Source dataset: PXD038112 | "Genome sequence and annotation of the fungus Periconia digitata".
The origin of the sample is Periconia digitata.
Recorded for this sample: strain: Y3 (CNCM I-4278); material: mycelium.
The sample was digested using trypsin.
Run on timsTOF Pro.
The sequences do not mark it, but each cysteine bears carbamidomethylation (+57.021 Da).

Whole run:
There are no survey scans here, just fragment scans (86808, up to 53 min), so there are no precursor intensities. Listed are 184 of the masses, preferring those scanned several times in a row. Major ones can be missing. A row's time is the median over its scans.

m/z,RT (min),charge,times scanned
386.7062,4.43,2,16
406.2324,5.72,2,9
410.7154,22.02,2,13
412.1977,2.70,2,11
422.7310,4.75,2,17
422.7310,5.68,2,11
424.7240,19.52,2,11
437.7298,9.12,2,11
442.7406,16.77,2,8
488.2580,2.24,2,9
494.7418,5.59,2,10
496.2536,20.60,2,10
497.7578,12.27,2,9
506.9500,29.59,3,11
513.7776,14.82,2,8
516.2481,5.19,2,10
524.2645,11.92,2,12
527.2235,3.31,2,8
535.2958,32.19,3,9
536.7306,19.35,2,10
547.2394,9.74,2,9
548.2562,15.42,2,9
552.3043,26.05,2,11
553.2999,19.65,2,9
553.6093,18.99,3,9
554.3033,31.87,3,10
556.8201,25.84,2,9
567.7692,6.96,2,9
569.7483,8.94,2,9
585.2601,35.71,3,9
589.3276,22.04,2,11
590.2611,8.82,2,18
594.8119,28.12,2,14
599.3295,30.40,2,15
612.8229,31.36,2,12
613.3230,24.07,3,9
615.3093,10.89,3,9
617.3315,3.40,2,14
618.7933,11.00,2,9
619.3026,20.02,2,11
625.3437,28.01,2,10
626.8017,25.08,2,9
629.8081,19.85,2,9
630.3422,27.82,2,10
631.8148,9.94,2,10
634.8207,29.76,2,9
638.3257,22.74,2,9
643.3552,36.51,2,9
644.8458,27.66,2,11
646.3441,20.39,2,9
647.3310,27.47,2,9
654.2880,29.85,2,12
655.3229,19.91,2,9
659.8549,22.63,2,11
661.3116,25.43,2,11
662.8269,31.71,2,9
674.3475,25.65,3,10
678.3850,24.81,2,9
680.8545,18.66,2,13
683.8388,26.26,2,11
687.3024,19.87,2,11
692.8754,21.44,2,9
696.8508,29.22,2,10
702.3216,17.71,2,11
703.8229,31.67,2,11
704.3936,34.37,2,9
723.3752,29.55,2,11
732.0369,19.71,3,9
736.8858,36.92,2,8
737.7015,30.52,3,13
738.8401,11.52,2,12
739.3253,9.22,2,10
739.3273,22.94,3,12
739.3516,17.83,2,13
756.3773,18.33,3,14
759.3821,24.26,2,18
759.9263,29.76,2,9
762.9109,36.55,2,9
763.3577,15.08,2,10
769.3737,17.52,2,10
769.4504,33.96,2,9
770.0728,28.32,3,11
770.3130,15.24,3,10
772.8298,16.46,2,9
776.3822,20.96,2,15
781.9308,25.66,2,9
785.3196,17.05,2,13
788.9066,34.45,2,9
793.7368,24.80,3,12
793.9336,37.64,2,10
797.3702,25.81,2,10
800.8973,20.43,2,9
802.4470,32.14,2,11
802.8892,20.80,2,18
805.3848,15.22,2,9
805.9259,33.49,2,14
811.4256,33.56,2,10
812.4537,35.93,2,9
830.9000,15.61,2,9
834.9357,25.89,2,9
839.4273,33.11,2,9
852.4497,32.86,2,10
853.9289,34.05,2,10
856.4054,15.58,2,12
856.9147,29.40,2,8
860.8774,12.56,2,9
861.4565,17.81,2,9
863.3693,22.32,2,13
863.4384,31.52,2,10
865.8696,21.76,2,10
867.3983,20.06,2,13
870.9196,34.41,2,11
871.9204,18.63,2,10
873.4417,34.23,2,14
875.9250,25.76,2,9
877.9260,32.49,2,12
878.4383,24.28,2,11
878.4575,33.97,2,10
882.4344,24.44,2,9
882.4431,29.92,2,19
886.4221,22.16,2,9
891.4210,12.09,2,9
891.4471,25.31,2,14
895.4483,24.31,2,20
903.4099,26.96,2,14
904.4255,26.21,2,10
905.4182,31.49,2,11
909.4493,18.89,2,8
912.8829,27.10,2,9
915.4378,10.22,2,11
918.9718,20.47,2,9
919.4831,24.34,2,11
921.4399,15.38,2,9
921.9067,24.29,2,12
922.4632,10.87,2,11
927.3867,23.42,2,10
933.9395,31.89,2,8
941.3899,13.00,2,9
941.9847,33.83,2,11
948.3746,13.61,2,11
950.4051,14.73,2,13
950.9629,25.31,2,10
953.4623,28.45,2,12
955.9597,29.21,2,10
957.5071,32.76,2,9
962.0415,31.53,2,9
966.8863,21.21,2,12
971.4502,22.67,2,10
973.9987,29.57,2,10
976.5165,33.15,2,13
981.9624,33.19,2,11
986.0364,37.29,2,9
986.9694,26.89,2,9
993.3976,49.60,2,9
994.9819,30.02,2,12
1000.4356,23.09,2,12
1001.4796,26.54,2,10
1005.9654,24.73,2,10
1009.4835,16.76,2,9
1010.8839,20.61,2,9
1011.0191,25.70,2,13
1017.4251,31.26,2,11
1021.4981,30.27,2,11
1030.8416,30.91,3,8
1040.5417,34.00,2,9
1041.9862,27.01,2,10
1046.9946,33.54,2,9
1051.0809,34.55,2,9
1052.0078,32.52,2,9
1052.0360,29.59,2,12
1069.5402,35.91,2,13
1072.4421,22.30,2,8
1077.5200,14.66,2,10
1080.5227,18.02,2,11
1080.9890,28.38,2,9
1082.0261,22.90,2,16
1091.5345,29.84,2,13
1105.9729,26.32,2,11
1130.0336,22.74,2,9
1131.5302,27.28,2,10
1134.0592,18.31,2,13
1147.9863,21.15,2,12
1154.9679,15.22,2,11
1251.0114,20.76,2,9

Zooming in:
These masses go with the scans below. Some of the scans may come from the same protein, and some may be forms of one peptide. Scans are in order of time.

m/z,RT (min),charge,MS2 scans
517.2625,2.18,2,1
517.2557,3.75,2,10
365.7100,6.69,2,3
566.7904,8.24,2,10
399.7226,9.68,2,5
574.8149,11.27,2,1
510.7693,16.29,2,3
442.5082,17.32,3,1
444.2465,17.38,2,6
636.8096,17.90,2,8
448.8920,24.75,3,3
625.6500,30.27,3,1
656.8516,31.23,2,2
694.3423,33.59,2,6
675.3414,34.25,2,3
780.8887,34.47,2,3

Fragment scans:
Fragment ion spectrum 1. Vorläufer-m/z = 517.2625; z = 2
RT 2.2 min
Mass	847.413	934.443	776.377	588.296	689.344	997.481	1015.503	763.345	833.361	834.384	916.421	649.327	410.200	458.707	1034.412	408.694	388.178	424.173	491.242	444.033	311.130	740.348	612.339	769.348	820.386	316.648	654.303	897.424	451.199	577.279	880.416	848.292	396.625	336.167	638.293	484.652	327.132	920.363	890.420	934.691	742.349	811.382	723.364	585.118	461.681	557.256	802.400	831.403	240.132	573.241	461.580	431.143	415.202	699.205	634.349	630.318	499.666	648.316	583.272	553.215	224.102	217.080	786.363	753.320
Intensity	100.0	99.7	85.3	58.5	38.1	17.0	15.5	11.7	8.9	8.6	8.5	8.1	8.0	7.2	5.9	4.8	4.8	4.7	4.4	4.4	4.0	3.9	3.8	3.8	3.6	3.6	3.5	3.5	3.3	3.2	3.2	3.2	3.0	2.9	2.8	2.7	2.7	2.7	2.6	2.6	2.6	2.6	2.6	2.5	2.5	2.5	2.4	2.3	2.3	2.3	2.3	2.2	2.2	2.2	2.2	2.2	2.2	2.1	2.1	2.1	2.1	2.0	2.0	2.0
Leading candidate: VSASTPSEGAK (confidence 99%)
Peak annotations:
y5: 491.242
y6: 588.296
y7: 689.344
y8: 776.377
y9: 847.413
y10: 934.443
y7-18^2+: 336.167
y9-18^2+: 415.202
b3-18: 240.132
int. SE: 217.080

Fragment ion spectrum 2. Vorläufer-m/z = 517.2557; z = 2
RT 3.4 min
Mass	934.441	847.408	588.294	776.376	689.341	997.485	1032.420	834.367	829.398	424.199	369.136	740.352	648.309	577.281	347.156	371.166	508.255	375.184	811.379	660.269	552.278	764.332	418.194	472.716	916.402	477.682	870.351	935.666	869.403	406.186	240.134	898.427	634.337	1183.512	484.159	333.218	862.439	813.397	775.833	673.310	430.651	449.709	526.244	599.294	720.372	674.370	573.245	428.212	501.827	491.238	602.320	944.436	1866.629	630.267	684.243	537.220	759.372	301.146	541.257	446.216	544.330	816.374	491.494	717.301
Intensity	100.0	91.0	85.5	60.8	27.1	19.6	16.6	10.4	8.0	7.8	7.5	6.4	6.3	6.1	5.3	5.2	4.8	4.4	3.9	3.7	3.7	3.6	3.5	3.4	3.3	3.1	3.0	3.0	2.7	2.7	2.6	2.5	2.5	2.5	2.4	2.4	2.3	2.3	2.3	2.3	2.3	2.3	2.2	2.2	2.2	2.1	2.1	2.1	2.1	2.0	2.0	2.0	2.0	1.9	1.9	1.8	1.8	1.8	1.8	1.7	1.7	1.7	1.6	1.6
Same precursor as scan 1. Shared peaks include scan 1's y5, y6, y7, y8, y9 and y10.
Leading candidate: VSASTPSEGAK (confidence 99%)
Peak annotations:
y5: 491.238
y6: 588.294
y7: 689.341
y8: 776.376
y9: 847.408
y10: 934.441
b5: 446.216
b9: 816.374
y9-18: 829.398
b3-18: 240.134
b5-18: 428.212
b10-18: 869.403
precursor-18^2+: 508.255
int. SAST: 347.156

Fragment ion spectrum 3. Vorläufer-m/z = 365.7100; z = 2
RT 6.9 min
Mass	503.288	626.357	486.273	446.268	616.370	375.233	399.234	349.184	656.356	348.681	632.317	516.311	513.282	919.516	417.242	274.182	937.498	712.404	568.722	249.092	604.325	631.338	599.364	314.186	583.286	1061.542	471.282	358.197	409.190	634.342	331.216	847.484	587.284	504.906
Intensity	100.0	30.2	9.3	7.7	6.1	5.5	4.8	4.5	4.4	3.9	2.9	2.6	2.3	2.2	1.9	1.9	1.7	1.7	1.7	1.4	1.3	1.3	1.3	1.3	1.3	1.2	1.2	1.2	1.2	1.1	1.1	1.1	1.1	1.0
Leading candidate: NLGATVR (confidence 98%)
Peak annotations:
y2: 274.182
y3: 375.233
y4: 446.268
y5: 503.288
y6: 616.370

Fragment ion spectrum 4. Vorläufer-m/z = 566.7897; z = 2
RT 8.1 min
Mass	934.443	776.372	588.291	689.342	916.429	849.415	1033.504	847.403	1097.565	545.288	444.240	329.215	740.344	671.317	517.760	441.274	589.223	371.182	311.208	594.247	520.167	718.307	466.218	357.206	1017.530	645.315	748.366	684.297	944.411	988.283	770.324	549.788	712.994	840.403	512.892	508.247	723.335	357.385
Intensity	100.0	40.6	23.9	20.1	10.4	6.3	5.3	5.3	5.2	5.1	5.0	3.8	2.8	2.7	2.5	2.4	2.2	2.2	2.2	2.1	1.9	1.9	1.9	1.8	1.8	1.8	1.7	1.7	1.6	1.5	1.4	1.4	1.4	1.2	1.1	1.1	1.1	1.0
Relative to scan 1, the neutral mass is about 99.05 Da heavier. Recurring here: that scan's y6, y7, y8, y9 and y10.
Leading candidate: VVSASTPSEGAK (confidence 99%)
Peak annotations:
y6: 588.291
y7: 689.342
y8: 776.372
y9: 847.403
y10: 934.443
y11: 1033.504
b4: 357.206
b5: 444.240
b6: 545.288
y10-18: 916.429
y11-18^2+: 508.247
b9-18: 840.403
a4: 329.215

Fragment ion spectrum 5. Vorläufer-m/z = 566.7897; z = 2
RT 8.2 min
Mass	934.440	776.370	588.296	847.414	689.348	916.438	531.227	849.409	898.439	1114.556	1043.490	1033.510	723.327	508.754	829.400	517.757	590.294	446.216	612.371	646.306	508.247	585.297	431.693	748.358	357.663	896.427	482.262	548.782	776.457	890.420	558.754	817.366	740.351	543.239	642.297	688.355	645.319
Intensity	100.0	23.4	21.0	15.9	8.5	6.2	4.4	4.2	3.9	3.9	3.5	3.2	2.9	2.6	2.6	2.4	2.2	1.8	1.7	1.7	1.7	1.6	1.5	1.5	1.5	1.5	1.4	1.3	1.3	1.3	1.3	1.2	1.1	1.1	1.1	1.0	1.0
Same precursor as scan 4 and at about the same time. The peaks in common include scan 4's y6, y7, y8, y9, y10 and y11.
Leading candidate: VVSASTPSEGAK (confidence 99%)
Peak annotations:
y6: 588.296
y7: 689.348
y8: 776.370
y9: 847.414
y10: 934.440
y11: 1033.510
y9-18: 829.400
y10-18: 916.438
y11-18^2+: 508.247
y11-17^2+: 508.754

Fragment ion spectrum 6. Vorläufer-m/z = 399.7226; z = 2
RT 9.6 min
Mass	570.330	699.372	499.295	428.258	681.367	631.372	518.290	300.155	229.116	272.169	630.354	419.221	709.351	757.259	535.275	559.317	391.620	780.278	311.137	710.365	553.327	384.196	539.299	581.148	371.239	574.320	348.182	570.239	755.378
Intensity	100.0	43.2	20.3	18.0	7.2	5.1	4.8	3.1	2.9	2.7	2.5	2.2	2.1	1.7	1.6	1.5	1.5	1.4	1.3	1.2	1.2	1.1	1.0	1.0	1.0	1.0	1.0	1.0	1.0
Leading candidate: VEAAGVPR (confidence 99%)
Peak annotations:
y2: 272.169
y3: 371.239
y4: 428.258
y5: 499.295
y6: 570.330
y7: 699.372
b2: 229.116
b3: 300.155
y7-18: 681.367

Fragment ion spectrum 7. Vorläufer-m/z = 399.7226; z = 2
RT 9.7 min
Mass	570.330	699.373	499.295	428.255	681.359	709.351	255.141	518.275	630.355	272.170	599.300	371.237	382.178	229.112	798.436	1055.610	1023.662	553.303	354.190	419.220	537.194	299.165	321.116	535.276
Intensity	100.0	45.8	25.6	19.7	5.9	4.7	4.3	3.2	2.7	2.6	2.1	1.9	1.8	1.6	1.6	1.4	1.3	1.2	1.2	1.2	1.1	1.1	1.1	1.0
Same precursor as scan 6 and at about the same time. Recurring here: scan 6's y2, y3, y4, y5, y6 and y7.
Leading candidate: VEAAGVPR (confidence 99%)
Peak annotations:
y2: 272.170
y3: 371.237
y4: 428.255
y5: 499.295
y6: 570.330
y7: 699.373
y2-17: 255.141
y6-17: 553.303
y7-18: 681.359
precursor: 798.436

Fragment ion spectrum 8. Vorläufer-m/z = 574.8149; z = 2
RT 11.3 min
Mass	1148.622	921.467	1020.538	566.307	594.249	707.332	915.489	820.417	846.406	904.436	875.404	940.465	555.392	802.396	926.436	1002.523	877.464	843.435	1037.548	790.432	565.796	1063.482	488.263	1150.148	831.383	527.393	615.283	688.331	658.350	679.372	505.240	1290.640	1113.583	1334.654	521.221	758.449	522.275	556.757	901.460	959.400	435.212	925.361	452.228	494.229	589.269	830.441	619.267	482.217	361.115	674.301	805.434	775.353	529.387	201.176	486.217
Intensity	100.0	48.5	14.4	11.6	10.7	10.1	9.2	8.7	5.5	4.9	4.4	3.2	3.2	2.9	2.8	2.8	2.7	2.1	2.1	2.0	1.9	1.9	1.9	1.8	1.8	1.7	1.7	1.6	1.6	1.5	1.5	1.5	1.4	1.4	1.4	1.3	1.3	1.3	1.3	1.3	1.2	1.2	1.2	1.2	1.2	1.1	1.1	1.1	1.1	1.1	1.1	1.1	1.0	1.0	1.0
Leading candidate: KVTLICAESK (confidence 99%)
Peak annotations:
y5: 594.249
y6: 707.332
y7: 820.417
y8: 921.467
y9: 1020.538
b5: 555.392
b8: 915.489
b9: 1002.523
y7-18: 802.396
y8-17: 904.436
y8-18^2+: 452.228
precursor-17^2+: 566.307
precursor: 1148.622
int. CAE: 361.115

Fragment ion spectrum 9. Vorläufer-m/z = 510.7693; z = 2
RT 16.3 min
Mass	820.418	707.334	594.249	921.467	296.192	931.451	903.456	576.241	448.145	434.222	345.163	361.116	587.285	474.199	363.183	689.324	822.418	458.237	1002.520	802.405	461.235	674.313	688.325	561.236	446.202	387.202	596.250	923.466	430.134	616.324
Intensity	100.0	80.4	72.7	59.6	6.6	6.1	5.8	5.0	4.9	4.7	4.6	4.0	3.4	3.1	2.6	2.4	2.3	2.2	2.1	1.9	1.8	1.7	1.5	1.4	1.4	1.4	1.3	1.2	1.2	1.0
Relative to scan 8, this peptide measures about 128.09 Da lighter. The peaks in common include scan 8's y5, y6, y7 and y8.
Leading candidate: VTLICAESK (confidence 99%)
Peak annotations:
y3: 363.183
y4: 434.222
y5: 594.249
y6: 707.334
y7: 820.418
y8: 921.467
y8^2+: 461.235
y5-18: 576.241
y6-18: 689.324
y6-18^2+: 345.163
y7-18: 802.405
y8-18: 903.456
b3-18: 296.192
int. CAE: 361.116
int. LIC: 387.202
int. CAES: 448.145
int. LICA: 458.237
int. ICAE: 474.199

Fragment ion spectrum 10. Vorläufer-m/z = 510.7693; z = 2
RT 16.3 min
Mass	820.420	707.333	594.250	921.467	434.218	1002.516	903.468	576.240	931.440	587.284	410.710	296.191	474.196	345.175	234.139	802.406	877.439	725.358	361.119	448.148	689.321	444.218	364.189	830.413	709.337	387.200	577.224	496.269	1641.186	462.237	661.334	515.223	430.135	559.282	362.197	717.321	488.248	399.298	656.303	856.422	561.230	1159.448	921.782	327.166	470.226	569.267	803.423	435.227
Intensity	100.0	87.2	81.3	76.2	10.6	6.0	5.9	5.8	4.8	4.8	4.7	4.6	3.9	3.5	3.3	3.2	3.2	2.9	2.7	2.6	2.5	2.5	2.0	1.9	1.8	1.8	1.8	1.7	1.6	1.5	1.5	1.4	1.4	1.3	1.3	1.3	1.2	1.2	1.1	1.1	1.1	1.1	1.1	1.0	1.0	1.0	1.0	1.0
Same precursor as scan 9 and at about the same time. Shared peaks include that scan's y4, y5, y6, y7 and y8.
Leading candidate: VTLICAESK (confidence 99%)
Peak annotations:
y2: 234.139
y4: 434.218
y5: 594.250
y6: 707.333
y7: 820.420
y7^2+: 410.710
y8: 921.467
y3-18: 345.175
y5-18: 576.240
y5-17: 577.224
y6-18: 689.321
y7-18: 802.406
y8-18: 903.468
b3-18: 296.191
b8-18: 856.422
int. LIC: 387.200
int. CAES: 448.148
int. ICAE: 474.196
int. TLIC: 488.248

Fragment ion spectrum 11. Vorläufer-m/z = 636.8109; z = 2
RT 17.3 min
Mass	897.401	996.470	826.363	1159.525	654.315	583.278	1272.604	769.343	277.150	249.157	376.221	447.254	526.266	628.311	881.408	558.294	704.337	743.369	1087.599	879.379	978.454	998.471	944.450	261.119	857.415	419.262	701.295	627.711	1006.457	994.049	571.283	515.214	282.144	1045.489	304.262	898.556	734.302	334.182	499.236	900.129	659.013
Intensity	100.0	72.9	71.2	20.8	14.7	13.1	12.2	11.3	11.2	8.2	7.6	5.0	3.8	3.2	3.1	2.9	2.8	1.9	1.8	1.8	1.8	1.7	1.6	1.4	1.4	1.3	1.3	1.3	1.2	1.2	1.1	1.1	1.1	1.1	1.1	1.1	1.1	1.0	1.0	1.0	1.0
Leading candidate: IYVAGDAGSYTR (confidence 99%)
Peak annotations:
y4: 526.266
y5: 583.278
y6: 654.315
y7: 769.343
y8: 826.363
y9: 897.401
y10: 996.470
y11: 1159.525
b2: 277.150
b3: 376.221
b4: 447.254
y9-18: 879.379
y10-18: 978.454
a2: 249.157
a4: 419.262

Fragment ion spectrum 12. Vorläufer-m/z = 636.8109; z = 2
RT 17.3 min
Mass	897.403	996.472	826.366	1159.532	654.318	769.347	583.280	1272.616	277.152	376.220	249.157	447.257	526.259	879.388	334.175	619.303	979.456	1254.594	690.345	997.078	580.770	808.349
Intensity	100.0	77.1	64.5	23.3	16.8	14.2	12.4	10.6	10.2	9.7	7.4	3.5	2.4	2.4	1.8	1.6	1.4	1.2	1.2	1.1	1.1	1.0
The same precursor as scan 11 and at about the same time. The peaks in common include that scan's y4, y5, y6, y7, y8, y9, y10 and y11.
Leading candidate: IYVAGDAGSYTR (confidence 99%)
Peak annotations:
y4: 526.259
y5: 583.280
y6: 654.318
y7: 769.347
y8: 826.366
y9: 897.403
y10: 996.472
y11: 1159.532
b2: 277.152
b3: 376.220
b4: 447.257
b6: 619.303
b7: 690.345
y8-18: 808.349
y9-18: 879.388
b10-18: 979.456
a2: 249.157
precursor: 1272.616
int. YVA: 334.175

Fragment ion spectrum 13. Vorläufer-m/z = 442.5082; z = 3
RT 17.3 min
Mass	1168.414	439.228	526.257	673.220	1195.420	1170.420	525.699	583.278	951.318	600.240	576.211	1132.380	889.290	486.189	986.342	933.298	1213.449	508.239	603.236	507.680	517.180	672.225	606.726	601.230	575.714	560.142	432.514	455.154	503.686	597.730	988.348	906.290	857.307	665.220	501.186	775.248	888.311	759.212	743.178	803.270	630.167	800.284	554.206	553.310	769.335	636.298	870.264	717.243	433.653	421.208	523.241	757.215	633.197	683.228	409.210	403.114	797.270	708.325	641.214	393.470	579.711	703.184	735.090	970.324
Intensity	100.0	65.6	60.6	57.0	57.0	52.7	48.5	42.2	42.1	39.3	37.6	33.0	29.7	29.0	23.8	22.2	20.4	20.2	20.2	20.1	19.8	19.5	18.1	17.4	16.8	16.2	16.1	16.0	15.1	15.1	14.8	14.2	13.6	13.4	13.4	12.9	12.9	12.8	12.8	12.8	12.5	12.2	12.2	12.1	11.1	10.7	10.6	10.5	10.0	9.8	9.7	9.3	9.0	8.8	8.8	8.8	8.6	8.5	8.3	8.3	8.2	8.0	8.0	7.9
Leading candidate: IYVAGDAGSYTR plus an iron(III) ion in place of three protons (+52.911 Da), site not determined (confidence 40%); other (confidence 60%)
Peak annotations:
y3: 439.228
y4: 526.257
y5: 583.278
y11^2+: 606.726
b6: 672.225
b8: 800.284
y6-18: 636.298
y7-17^2+: 403.114
y9-17: 933.298
y11-17: 1195.420
y11-18^2+: 597.730

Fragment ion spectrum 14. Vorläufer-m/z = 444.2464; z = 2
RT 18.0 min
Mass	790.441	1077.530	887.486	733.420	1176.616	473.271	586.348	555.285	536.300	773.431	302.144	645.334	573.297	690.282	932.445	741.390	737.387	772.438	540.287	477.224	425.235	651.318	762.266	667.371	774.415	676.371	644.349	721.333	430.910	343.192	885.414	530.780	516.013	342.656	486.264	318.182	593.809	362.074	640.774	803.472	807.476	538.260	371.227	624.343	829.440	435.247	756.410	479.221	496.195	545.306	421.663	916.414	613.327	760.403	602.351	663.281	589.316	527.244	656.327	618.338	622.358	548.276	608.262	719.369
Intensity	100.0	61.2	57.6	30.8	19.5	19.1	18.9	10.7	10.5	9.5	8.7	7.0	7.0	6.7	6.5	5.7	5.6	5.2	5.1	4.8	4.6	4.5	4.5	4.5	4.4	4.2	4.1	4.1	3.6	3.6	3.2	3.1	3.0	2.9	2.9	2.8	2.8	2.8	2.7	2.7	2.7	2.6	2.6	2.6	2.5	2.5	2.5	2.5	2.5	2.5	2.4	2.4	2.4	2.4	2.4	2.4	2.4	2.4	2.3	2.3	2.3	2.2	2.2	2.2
Leading candidate: PGFLASAPK (confidence 99%)
Peak annotations:
y5: 473.271
y6: 586.348
y7: 733.420
y8: 790.441
b3: 302.144
b5: 486.264
b6: 573.297
b7: 644.349
b8: 741.390
y8-18: 772.438
y8-17: 773.431
b6-18: 555.285
a6: 545.306
precursor-18^2+: 435.247
int. GFL: 318.182

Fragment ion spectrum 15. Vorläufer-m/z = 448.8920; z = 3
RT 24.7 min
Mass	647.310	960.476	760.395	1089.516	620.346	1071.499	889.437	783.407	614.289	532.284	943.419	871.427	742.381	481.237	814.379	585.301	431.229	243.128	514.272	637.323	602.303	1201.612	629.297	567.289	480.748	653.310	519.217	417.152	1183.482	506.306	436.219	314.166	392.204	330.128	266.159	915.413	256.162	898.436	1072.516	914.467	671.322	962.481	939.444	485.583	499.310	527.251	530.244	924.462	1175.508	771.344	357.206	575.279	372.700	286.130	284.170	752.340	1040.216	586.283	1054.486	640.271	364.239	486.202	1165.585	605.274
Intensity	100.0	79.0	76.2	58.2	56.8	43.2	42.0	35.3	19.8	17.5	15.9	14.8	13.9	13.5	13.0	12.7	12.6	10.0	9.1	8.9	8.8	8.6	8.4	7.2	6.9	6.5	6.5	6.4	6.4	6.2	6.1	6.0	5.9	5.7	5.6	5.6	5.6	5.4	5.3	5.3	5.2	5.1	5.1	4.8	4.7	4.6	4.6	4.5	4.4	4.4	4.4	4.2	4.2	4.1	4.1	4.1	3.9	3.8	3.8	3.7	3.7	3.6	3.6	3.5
Leading candidate: AALEAELDTFHK (confidence 99%)
Peak annotations:
y2: 284.170
y4: 532.284
y5: 647.310
y6: 760.395
y7: 889.437
y8: 960.476
y8^2+: 480.748
y9: 1089.516
y11^2+: 637.323
b3: 256.162
y2-18: 266.159
y4-18: 514.272
y5-18: 629.297
y6-18: 742.381
y7-18: 871.427
y7-18^2+: 436.219
y9-18: 1071.499
int. EAE: 330.128

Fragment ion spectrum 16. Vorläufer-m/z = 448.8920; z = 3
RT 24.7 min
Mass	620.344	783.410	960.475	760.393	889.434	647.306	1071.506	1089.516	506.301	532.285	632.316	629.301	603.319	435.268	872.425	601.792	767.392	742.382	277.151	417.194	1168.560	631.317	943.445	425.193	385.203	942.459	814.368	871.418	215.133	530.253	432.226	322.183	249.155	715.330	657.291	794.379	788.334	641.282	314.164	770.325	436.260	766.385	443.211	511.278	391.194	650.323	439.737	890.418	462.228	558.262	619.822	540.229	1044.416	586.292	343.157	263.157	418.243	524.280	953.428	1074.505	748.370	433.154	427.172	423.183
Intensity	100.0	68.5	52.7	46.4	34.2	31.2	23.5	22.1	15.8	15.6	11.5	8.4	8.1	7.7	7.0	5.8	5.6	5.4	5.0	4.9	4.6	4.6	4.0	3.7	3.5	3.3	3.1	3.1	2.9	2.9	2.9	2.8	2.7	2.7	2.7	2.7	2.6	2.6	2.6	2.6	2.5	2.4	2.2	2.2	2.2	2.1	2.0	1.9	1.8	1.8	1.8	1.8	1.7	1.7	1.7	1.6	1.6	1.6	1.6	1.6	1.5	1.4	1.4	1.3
Same precursor as scan 15 and at about the same time. The peaks in common include scan 15's y4, y5, y6, y7, y8 and y9.
Leading candidate: AALEAELDTFHK (confidence 99%)
Peak annotations:
y4: 532.285
y5: 647.306
y6: 760.393
y7: 889.434
y8: 960.475
y9: 1089.516
y10^2+: 601.792
b4: 385.203
y5-18: 629.301
y6-18: 742.382
y7-18: 871.418
y7-17: 872.425
y8-18: 942.459
y8-17: 943.445
y9-18: 1071.506
precursor-17^3+: 443.211

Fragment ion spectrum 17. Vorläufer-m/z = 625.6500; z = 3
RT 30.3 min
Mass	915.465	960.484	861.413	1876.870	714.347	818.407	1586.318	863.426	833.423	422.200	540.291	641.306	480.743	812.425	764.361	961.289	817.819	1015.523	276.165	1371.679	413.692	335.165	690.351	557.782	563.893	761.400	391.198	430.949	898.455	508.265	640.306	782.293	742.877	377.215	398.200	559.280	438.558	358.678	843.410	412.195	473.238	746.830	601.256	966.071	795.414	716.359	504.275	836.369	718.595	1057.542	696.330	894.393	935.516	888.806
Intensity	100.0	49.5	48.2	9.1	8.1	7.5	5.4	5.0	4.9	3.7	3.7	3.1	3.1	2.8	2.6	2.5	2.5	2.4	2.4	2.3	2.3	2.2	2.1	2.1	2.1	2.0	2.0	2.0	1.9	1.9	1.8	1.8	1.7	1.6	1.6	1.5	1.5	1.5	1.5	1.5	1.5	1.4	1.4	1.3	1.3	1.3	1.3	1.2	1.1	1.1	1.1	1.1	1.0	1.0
Leading candidate: GTRPNTSFVPGAWLDTR (confidence 99%)
Peak annotations:
y2: 276.165
y3: 391.198
y4: 504.275
y5: 690.351
y6: 761.400
y7: 818.407
y8: 915.465
b7: 714.347
b8: 861.413
b9: 960.484
b9^2+: 480.743
b10: 1057.542
b11^2+: 557.782
b13: 1371.679
b14^2+: 742.877
y8-17: 898.455
b5-18: 508.265
b7-18: 696.330
b8-18: 843.410
b8-18^2+: 422.200
a8: 833.423
int. PGAW: 412.195
int. PGAWLD: 640.306

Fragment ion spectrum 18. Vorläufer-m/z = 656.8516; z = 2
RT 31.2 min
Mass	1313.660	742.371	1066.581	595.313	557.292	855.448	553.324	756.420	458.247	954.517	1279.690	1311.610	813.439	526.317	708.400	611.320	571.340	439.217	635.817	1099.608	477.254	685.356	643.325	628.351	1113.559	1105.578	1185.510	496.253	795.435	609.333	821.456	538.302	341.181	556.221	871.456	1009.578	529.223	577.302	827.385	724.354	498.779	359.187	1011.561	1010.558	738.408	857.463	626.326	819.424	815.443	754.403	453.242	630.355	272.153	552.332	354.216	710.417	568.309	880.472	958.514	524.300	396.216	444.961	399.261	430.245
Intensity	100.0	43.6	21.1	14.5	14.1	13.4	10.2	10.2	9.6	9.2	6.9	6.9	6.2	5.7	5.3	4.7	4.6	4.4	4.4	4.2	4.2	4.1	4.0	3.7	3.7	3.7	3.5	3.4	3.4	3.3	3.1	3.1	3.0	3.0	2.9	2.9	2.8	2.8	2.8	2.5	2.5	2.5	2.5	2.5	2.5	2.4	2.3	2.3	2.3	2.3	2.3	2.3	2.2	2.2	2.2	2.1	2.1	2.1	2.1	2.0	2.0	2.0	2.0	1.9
Leading candidate: ATSVVIGGAGPVGVE (confidence 99%)
Peak annotations:
y6: 557.292
y8: 685.356
y9: 742.371
y10: 855.448
y11: 954.517
b4: 359.187
b6: 571.340
b7: 628.351
b9: 756.420
b10: 813.439
b12: 1009.578
b13: 1066.581
y9-18: 724.354
b4-18: 341.181
b6-18: 553.324
b9-18: 738.408
b10-18: 795.435

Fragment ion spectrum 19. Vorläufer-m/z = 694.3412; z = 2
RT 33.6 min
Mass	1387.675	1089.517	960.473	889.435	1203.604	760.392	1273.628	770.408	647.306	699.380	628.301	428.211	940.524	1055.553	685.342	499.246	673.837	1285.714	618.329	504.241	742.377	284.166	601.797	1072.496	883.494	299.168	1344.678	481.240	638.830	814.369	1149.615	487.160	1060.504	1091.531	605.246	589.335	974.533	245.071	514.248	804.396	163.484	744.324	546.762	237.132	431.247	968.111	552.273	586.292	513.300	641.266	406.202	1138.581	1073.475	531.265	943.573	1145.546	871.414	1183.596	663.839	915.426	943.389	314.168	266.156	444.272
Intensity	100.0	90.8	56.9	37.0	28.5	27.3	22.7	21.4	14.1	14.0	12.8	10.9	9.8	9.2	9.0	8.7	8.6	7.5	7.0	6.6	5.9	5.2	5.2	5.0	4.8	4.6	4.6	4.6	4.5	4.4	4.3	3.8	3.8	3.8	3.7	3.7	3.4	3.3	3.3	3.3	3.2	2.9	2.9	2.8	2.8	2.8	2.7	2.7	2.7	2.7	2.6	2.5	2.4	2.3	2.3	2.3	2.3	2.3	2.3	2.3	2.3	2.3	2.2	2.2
Relative to scan 15, this peptide measures about 43.01 Da heavier. Recurring here: that scan's y2, y5, y6, y7, y8 and y9. Shifted by that mass: that scan's b3 to 299.168.
Leading candidate: [Carbamyl]-AALEAELDTFHK (confidence 85%); other (confidence 15%)
Peak annotations:
y2: 284.166
y5: 647.306
y6: 760.392
y7: 889.435
y8: 960.473
y9: 1089.517
y10^2+: 601.797
y11: 1273.628
b3: 299.168
b4: 428.211
b5: 499.246
b6: 628.301
y6-18: 742.377
y7-18: 871.414
y9-17: 1072.496
b5-18: 481.240
precursor-18^2+: 685.342
precursor: 1387.675
int. ALE: 314.168

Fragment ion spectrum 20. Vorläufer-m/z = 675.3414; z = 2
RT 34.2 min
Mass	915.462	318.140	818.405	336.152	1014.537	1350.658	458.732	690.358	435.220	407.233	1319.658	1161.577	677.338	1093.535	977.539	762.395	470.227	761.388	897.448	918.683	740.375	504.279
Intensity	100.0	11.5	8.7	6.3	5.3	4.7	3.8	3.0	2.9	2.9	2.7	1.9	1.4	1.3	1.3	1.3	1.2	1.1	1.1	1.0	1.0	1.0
Compared with scan 17, this peptide measures about 525.26 Da lighter. The peaks in common include scan 17's y4, y5, y6, y7 and y8. Moved by the same mass: that scan's b8 to 336.152 (b3 here), b9 to 435.220 (b4 here).
Leading candidate: TSFVPGAWLDTR (confidence 99%)
Peak annotations:
y4: 504.279
y5: 690.358
y6: 761.388
y7: 818.405
y8: 915.462
y9: 1014.537
y10: 1161.577
b3: 336.152
b4: 435.220
y8-18: 897.448
b3-18: 318.140

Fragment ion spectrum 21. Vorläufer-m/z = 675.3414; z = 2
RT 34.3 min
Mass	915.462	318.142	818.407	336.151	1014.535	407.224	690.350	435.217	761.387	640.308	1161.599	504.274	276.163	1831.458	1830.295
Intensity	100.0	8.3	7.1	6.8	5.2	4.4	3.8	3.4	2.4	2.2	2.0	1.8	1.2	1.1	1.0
The same precursor as scan 20 and at about the same time. Shared peaks include scan 20's b4, y4, y5, y6, y7, y8, y9 and y10.
Leading candidate: TSFVPGAWLDTR (confidence 99%)
Peak annotations:
y2: 276.163
y4: 504.274
y5: 690.350
y6: 761.387
y7: 818.407
y8: 915.462
y9: 1014.535
y10: 1161.599
b3: 336.151
b4: 435.217
b3-18: 318.142
a4: 407.224

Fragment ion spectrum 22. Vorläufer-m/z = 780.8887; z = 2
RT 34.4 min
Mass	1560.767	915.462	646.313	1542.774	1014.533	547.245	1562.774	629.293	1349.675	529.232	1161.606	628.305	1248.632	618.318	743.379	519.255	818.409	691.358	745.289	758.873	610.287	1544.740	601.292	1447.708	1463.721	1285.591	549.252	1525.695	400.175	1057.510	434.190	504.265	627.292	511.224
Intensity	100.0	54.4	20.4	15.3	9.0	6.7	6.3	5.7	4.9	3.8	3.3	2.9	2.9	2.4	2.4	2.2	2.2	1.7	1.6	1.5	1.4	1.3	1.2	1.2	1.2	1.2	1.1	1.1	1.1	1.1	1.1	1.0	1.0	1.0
Compared with scan 20, this peptide measures about 211.09 Da heavier. Recurring here: scan 20's y7, y8 and y9. Moved by the same mass: that scan's b3 to 547.245 (b5 here), b4 to 646.313 (b6 here).
Leading candidate: PNTSFVPGAWLDTR (confidence 99%)
Peak annotations:
y4: 504.265
y7: 818.409
y8: 915.462
y9: 1014.533
y10: 1161.606
y11: 1248.632
y12: 1349.675
y13: 1463.721
b4: 400.175
b5: 547.245
b6: 646.313
b7: 743.379
b10: 1057.510
b12: 1285.591
b5-18: 529.232
b6-18: 628.305
b6-17: 629.293
a5: 519.255
a6: 618.318
precursor: 1560.767

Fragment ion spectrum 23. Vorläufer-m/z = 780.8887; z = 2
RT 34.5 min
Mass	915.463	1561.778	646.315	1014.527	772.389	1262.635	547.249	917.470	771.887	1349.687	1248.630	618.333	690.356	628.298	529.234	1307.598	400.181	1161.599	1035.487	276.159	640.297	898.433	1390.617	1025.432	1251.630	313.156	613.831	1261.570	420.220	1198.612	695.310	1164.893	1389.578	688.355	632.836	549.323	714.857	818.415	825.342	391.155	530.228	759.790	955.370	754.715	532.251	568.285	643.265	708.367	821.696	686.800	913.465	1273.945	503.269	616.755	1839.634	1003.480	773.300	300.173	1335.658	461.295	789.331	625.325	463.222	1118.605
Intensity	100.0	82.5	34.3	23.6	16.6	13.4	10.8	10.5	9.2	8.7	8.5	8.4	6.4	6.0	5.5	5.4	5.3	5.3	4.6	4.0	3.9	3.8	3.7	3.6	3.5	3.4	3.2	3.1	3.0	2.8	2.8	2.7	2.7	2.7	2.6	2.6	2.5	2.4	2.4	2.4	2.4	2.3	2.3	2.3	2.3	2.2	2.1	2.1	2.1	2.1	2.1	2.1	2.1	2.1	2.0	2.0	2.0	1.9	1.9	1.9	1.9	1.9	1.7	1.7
The same precursor as scan 22 and at about the same time. Recurring here: scan 22's b5, b6, y7, y8, y9, y10, y11 and y12.
Leading candidate: PNTSFVPGAWLDTR (confidence 99%)
Peak annotations:
y5: 690.356
y7: 818.415
y8: 915.463
y9: 1014.527
y10: 1161.599
y11: 1248.630
y12: 1349.687
b3: 313.156
b4: 400.181
b5: 547.249
b6: 646.315
y8-17: 898.433
b5-18: 529.234
b5-17: 530.228
b6-18: 628.298
precursor-18^2+: 771.887
precursor-17^2+: 772.389

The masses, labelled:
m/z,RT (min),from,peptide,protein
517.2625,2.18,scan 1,VSASTPSEGAK,FAD/NAD(P)-binding domain-containing protein (A0A9W4UP32)
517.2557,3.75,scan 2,VSASTPSEGAK,FAD/NAD(P)-binding domain-containing protein (A0A9W4UP32)
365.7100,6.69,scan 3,NLGATVR,FAD/NAD(P)-binding domain-containing protein (A0A9W4UP32)
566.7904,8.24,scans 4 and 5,VVSASTPSEGAK,FAD/NAD(P)-binding domain-containing protein (A0A9W4UP32)
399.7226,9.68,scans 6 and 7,VEAAGVPR,FAD/NAD(P)-binding domain-containing protein (A0A9W4UP32)
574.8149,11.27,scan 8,KVTLICAESK,FAD/NAD(P)-binding domain-containing protein (A0A9W4UP32)
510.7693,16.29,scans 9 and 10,VTLICAESK,FAD/NAD(P)-binding domain-containing protein (A0A9W4UP32)
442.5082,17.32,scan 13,"IYVAGDAGSYTR, carrying an iron(III) ion in place of three protons (+52.911 Da) at an undetermined site (only a guess)","FAD/NAD(P)-binding domain-containing protein (A0A9W4UP32), if the peptide is right"
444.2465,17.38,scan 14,PGFLASAPK,FAD/NAD(P)-binding domain-containing protein (A0A9W4UP32)
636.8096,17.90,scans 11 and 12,IYVAGDAGSYTR,FAD/NAD(P)-binding domain-containing protein (A0A9W4UP32)
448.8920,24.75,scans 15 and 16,AALEAELDTFHK,FAD/NAD(P)-binding domain-containing protein (A0A9W4UP32)
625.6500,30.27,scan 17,GTRPNTSFVPGAWLDTR,FAD/NAD(P)-binding domain-containing protein (A0A9W4UP32)
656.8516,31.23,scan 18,ATSVVIGGAGPVGVE,FAD/NAD(P)-binding domain-containing protein (A0A9W4UP32)
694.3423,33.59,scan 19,[Carbamyl]-AALEAELDTFHK,FAD/NAD(P)-binding domain-containing protein (A0A9W4UP32)
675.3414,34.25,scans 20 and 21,TSFVPGAWLDTR,FAD/NAD(P)-binding domain-containing protein (A0A9W4UP32)
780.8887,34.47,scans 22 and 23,PNTSFVPGAWLDTR,FAD/NAD(P)-binding domain-containing protein (A0A9W4UP32)

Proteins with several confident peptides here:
- Scans 1, 2, 3, 4, 5, 6, 7, 8, 9, 10, 11, 12, 14, 15, 16, 17, 18, 19, 20, 21, 22 and 23: 13 peptides of FAD/NAD(P)-binding domain-containing protein (PDIGIT_LOCUS12401, A0A9W4UP32). These scans cover residues 138-149, 154-168, 181-189, 194-203, 222-228, 233-244, 265-281 and 293-312 of its 423 residues. Scan 13 may belong here too.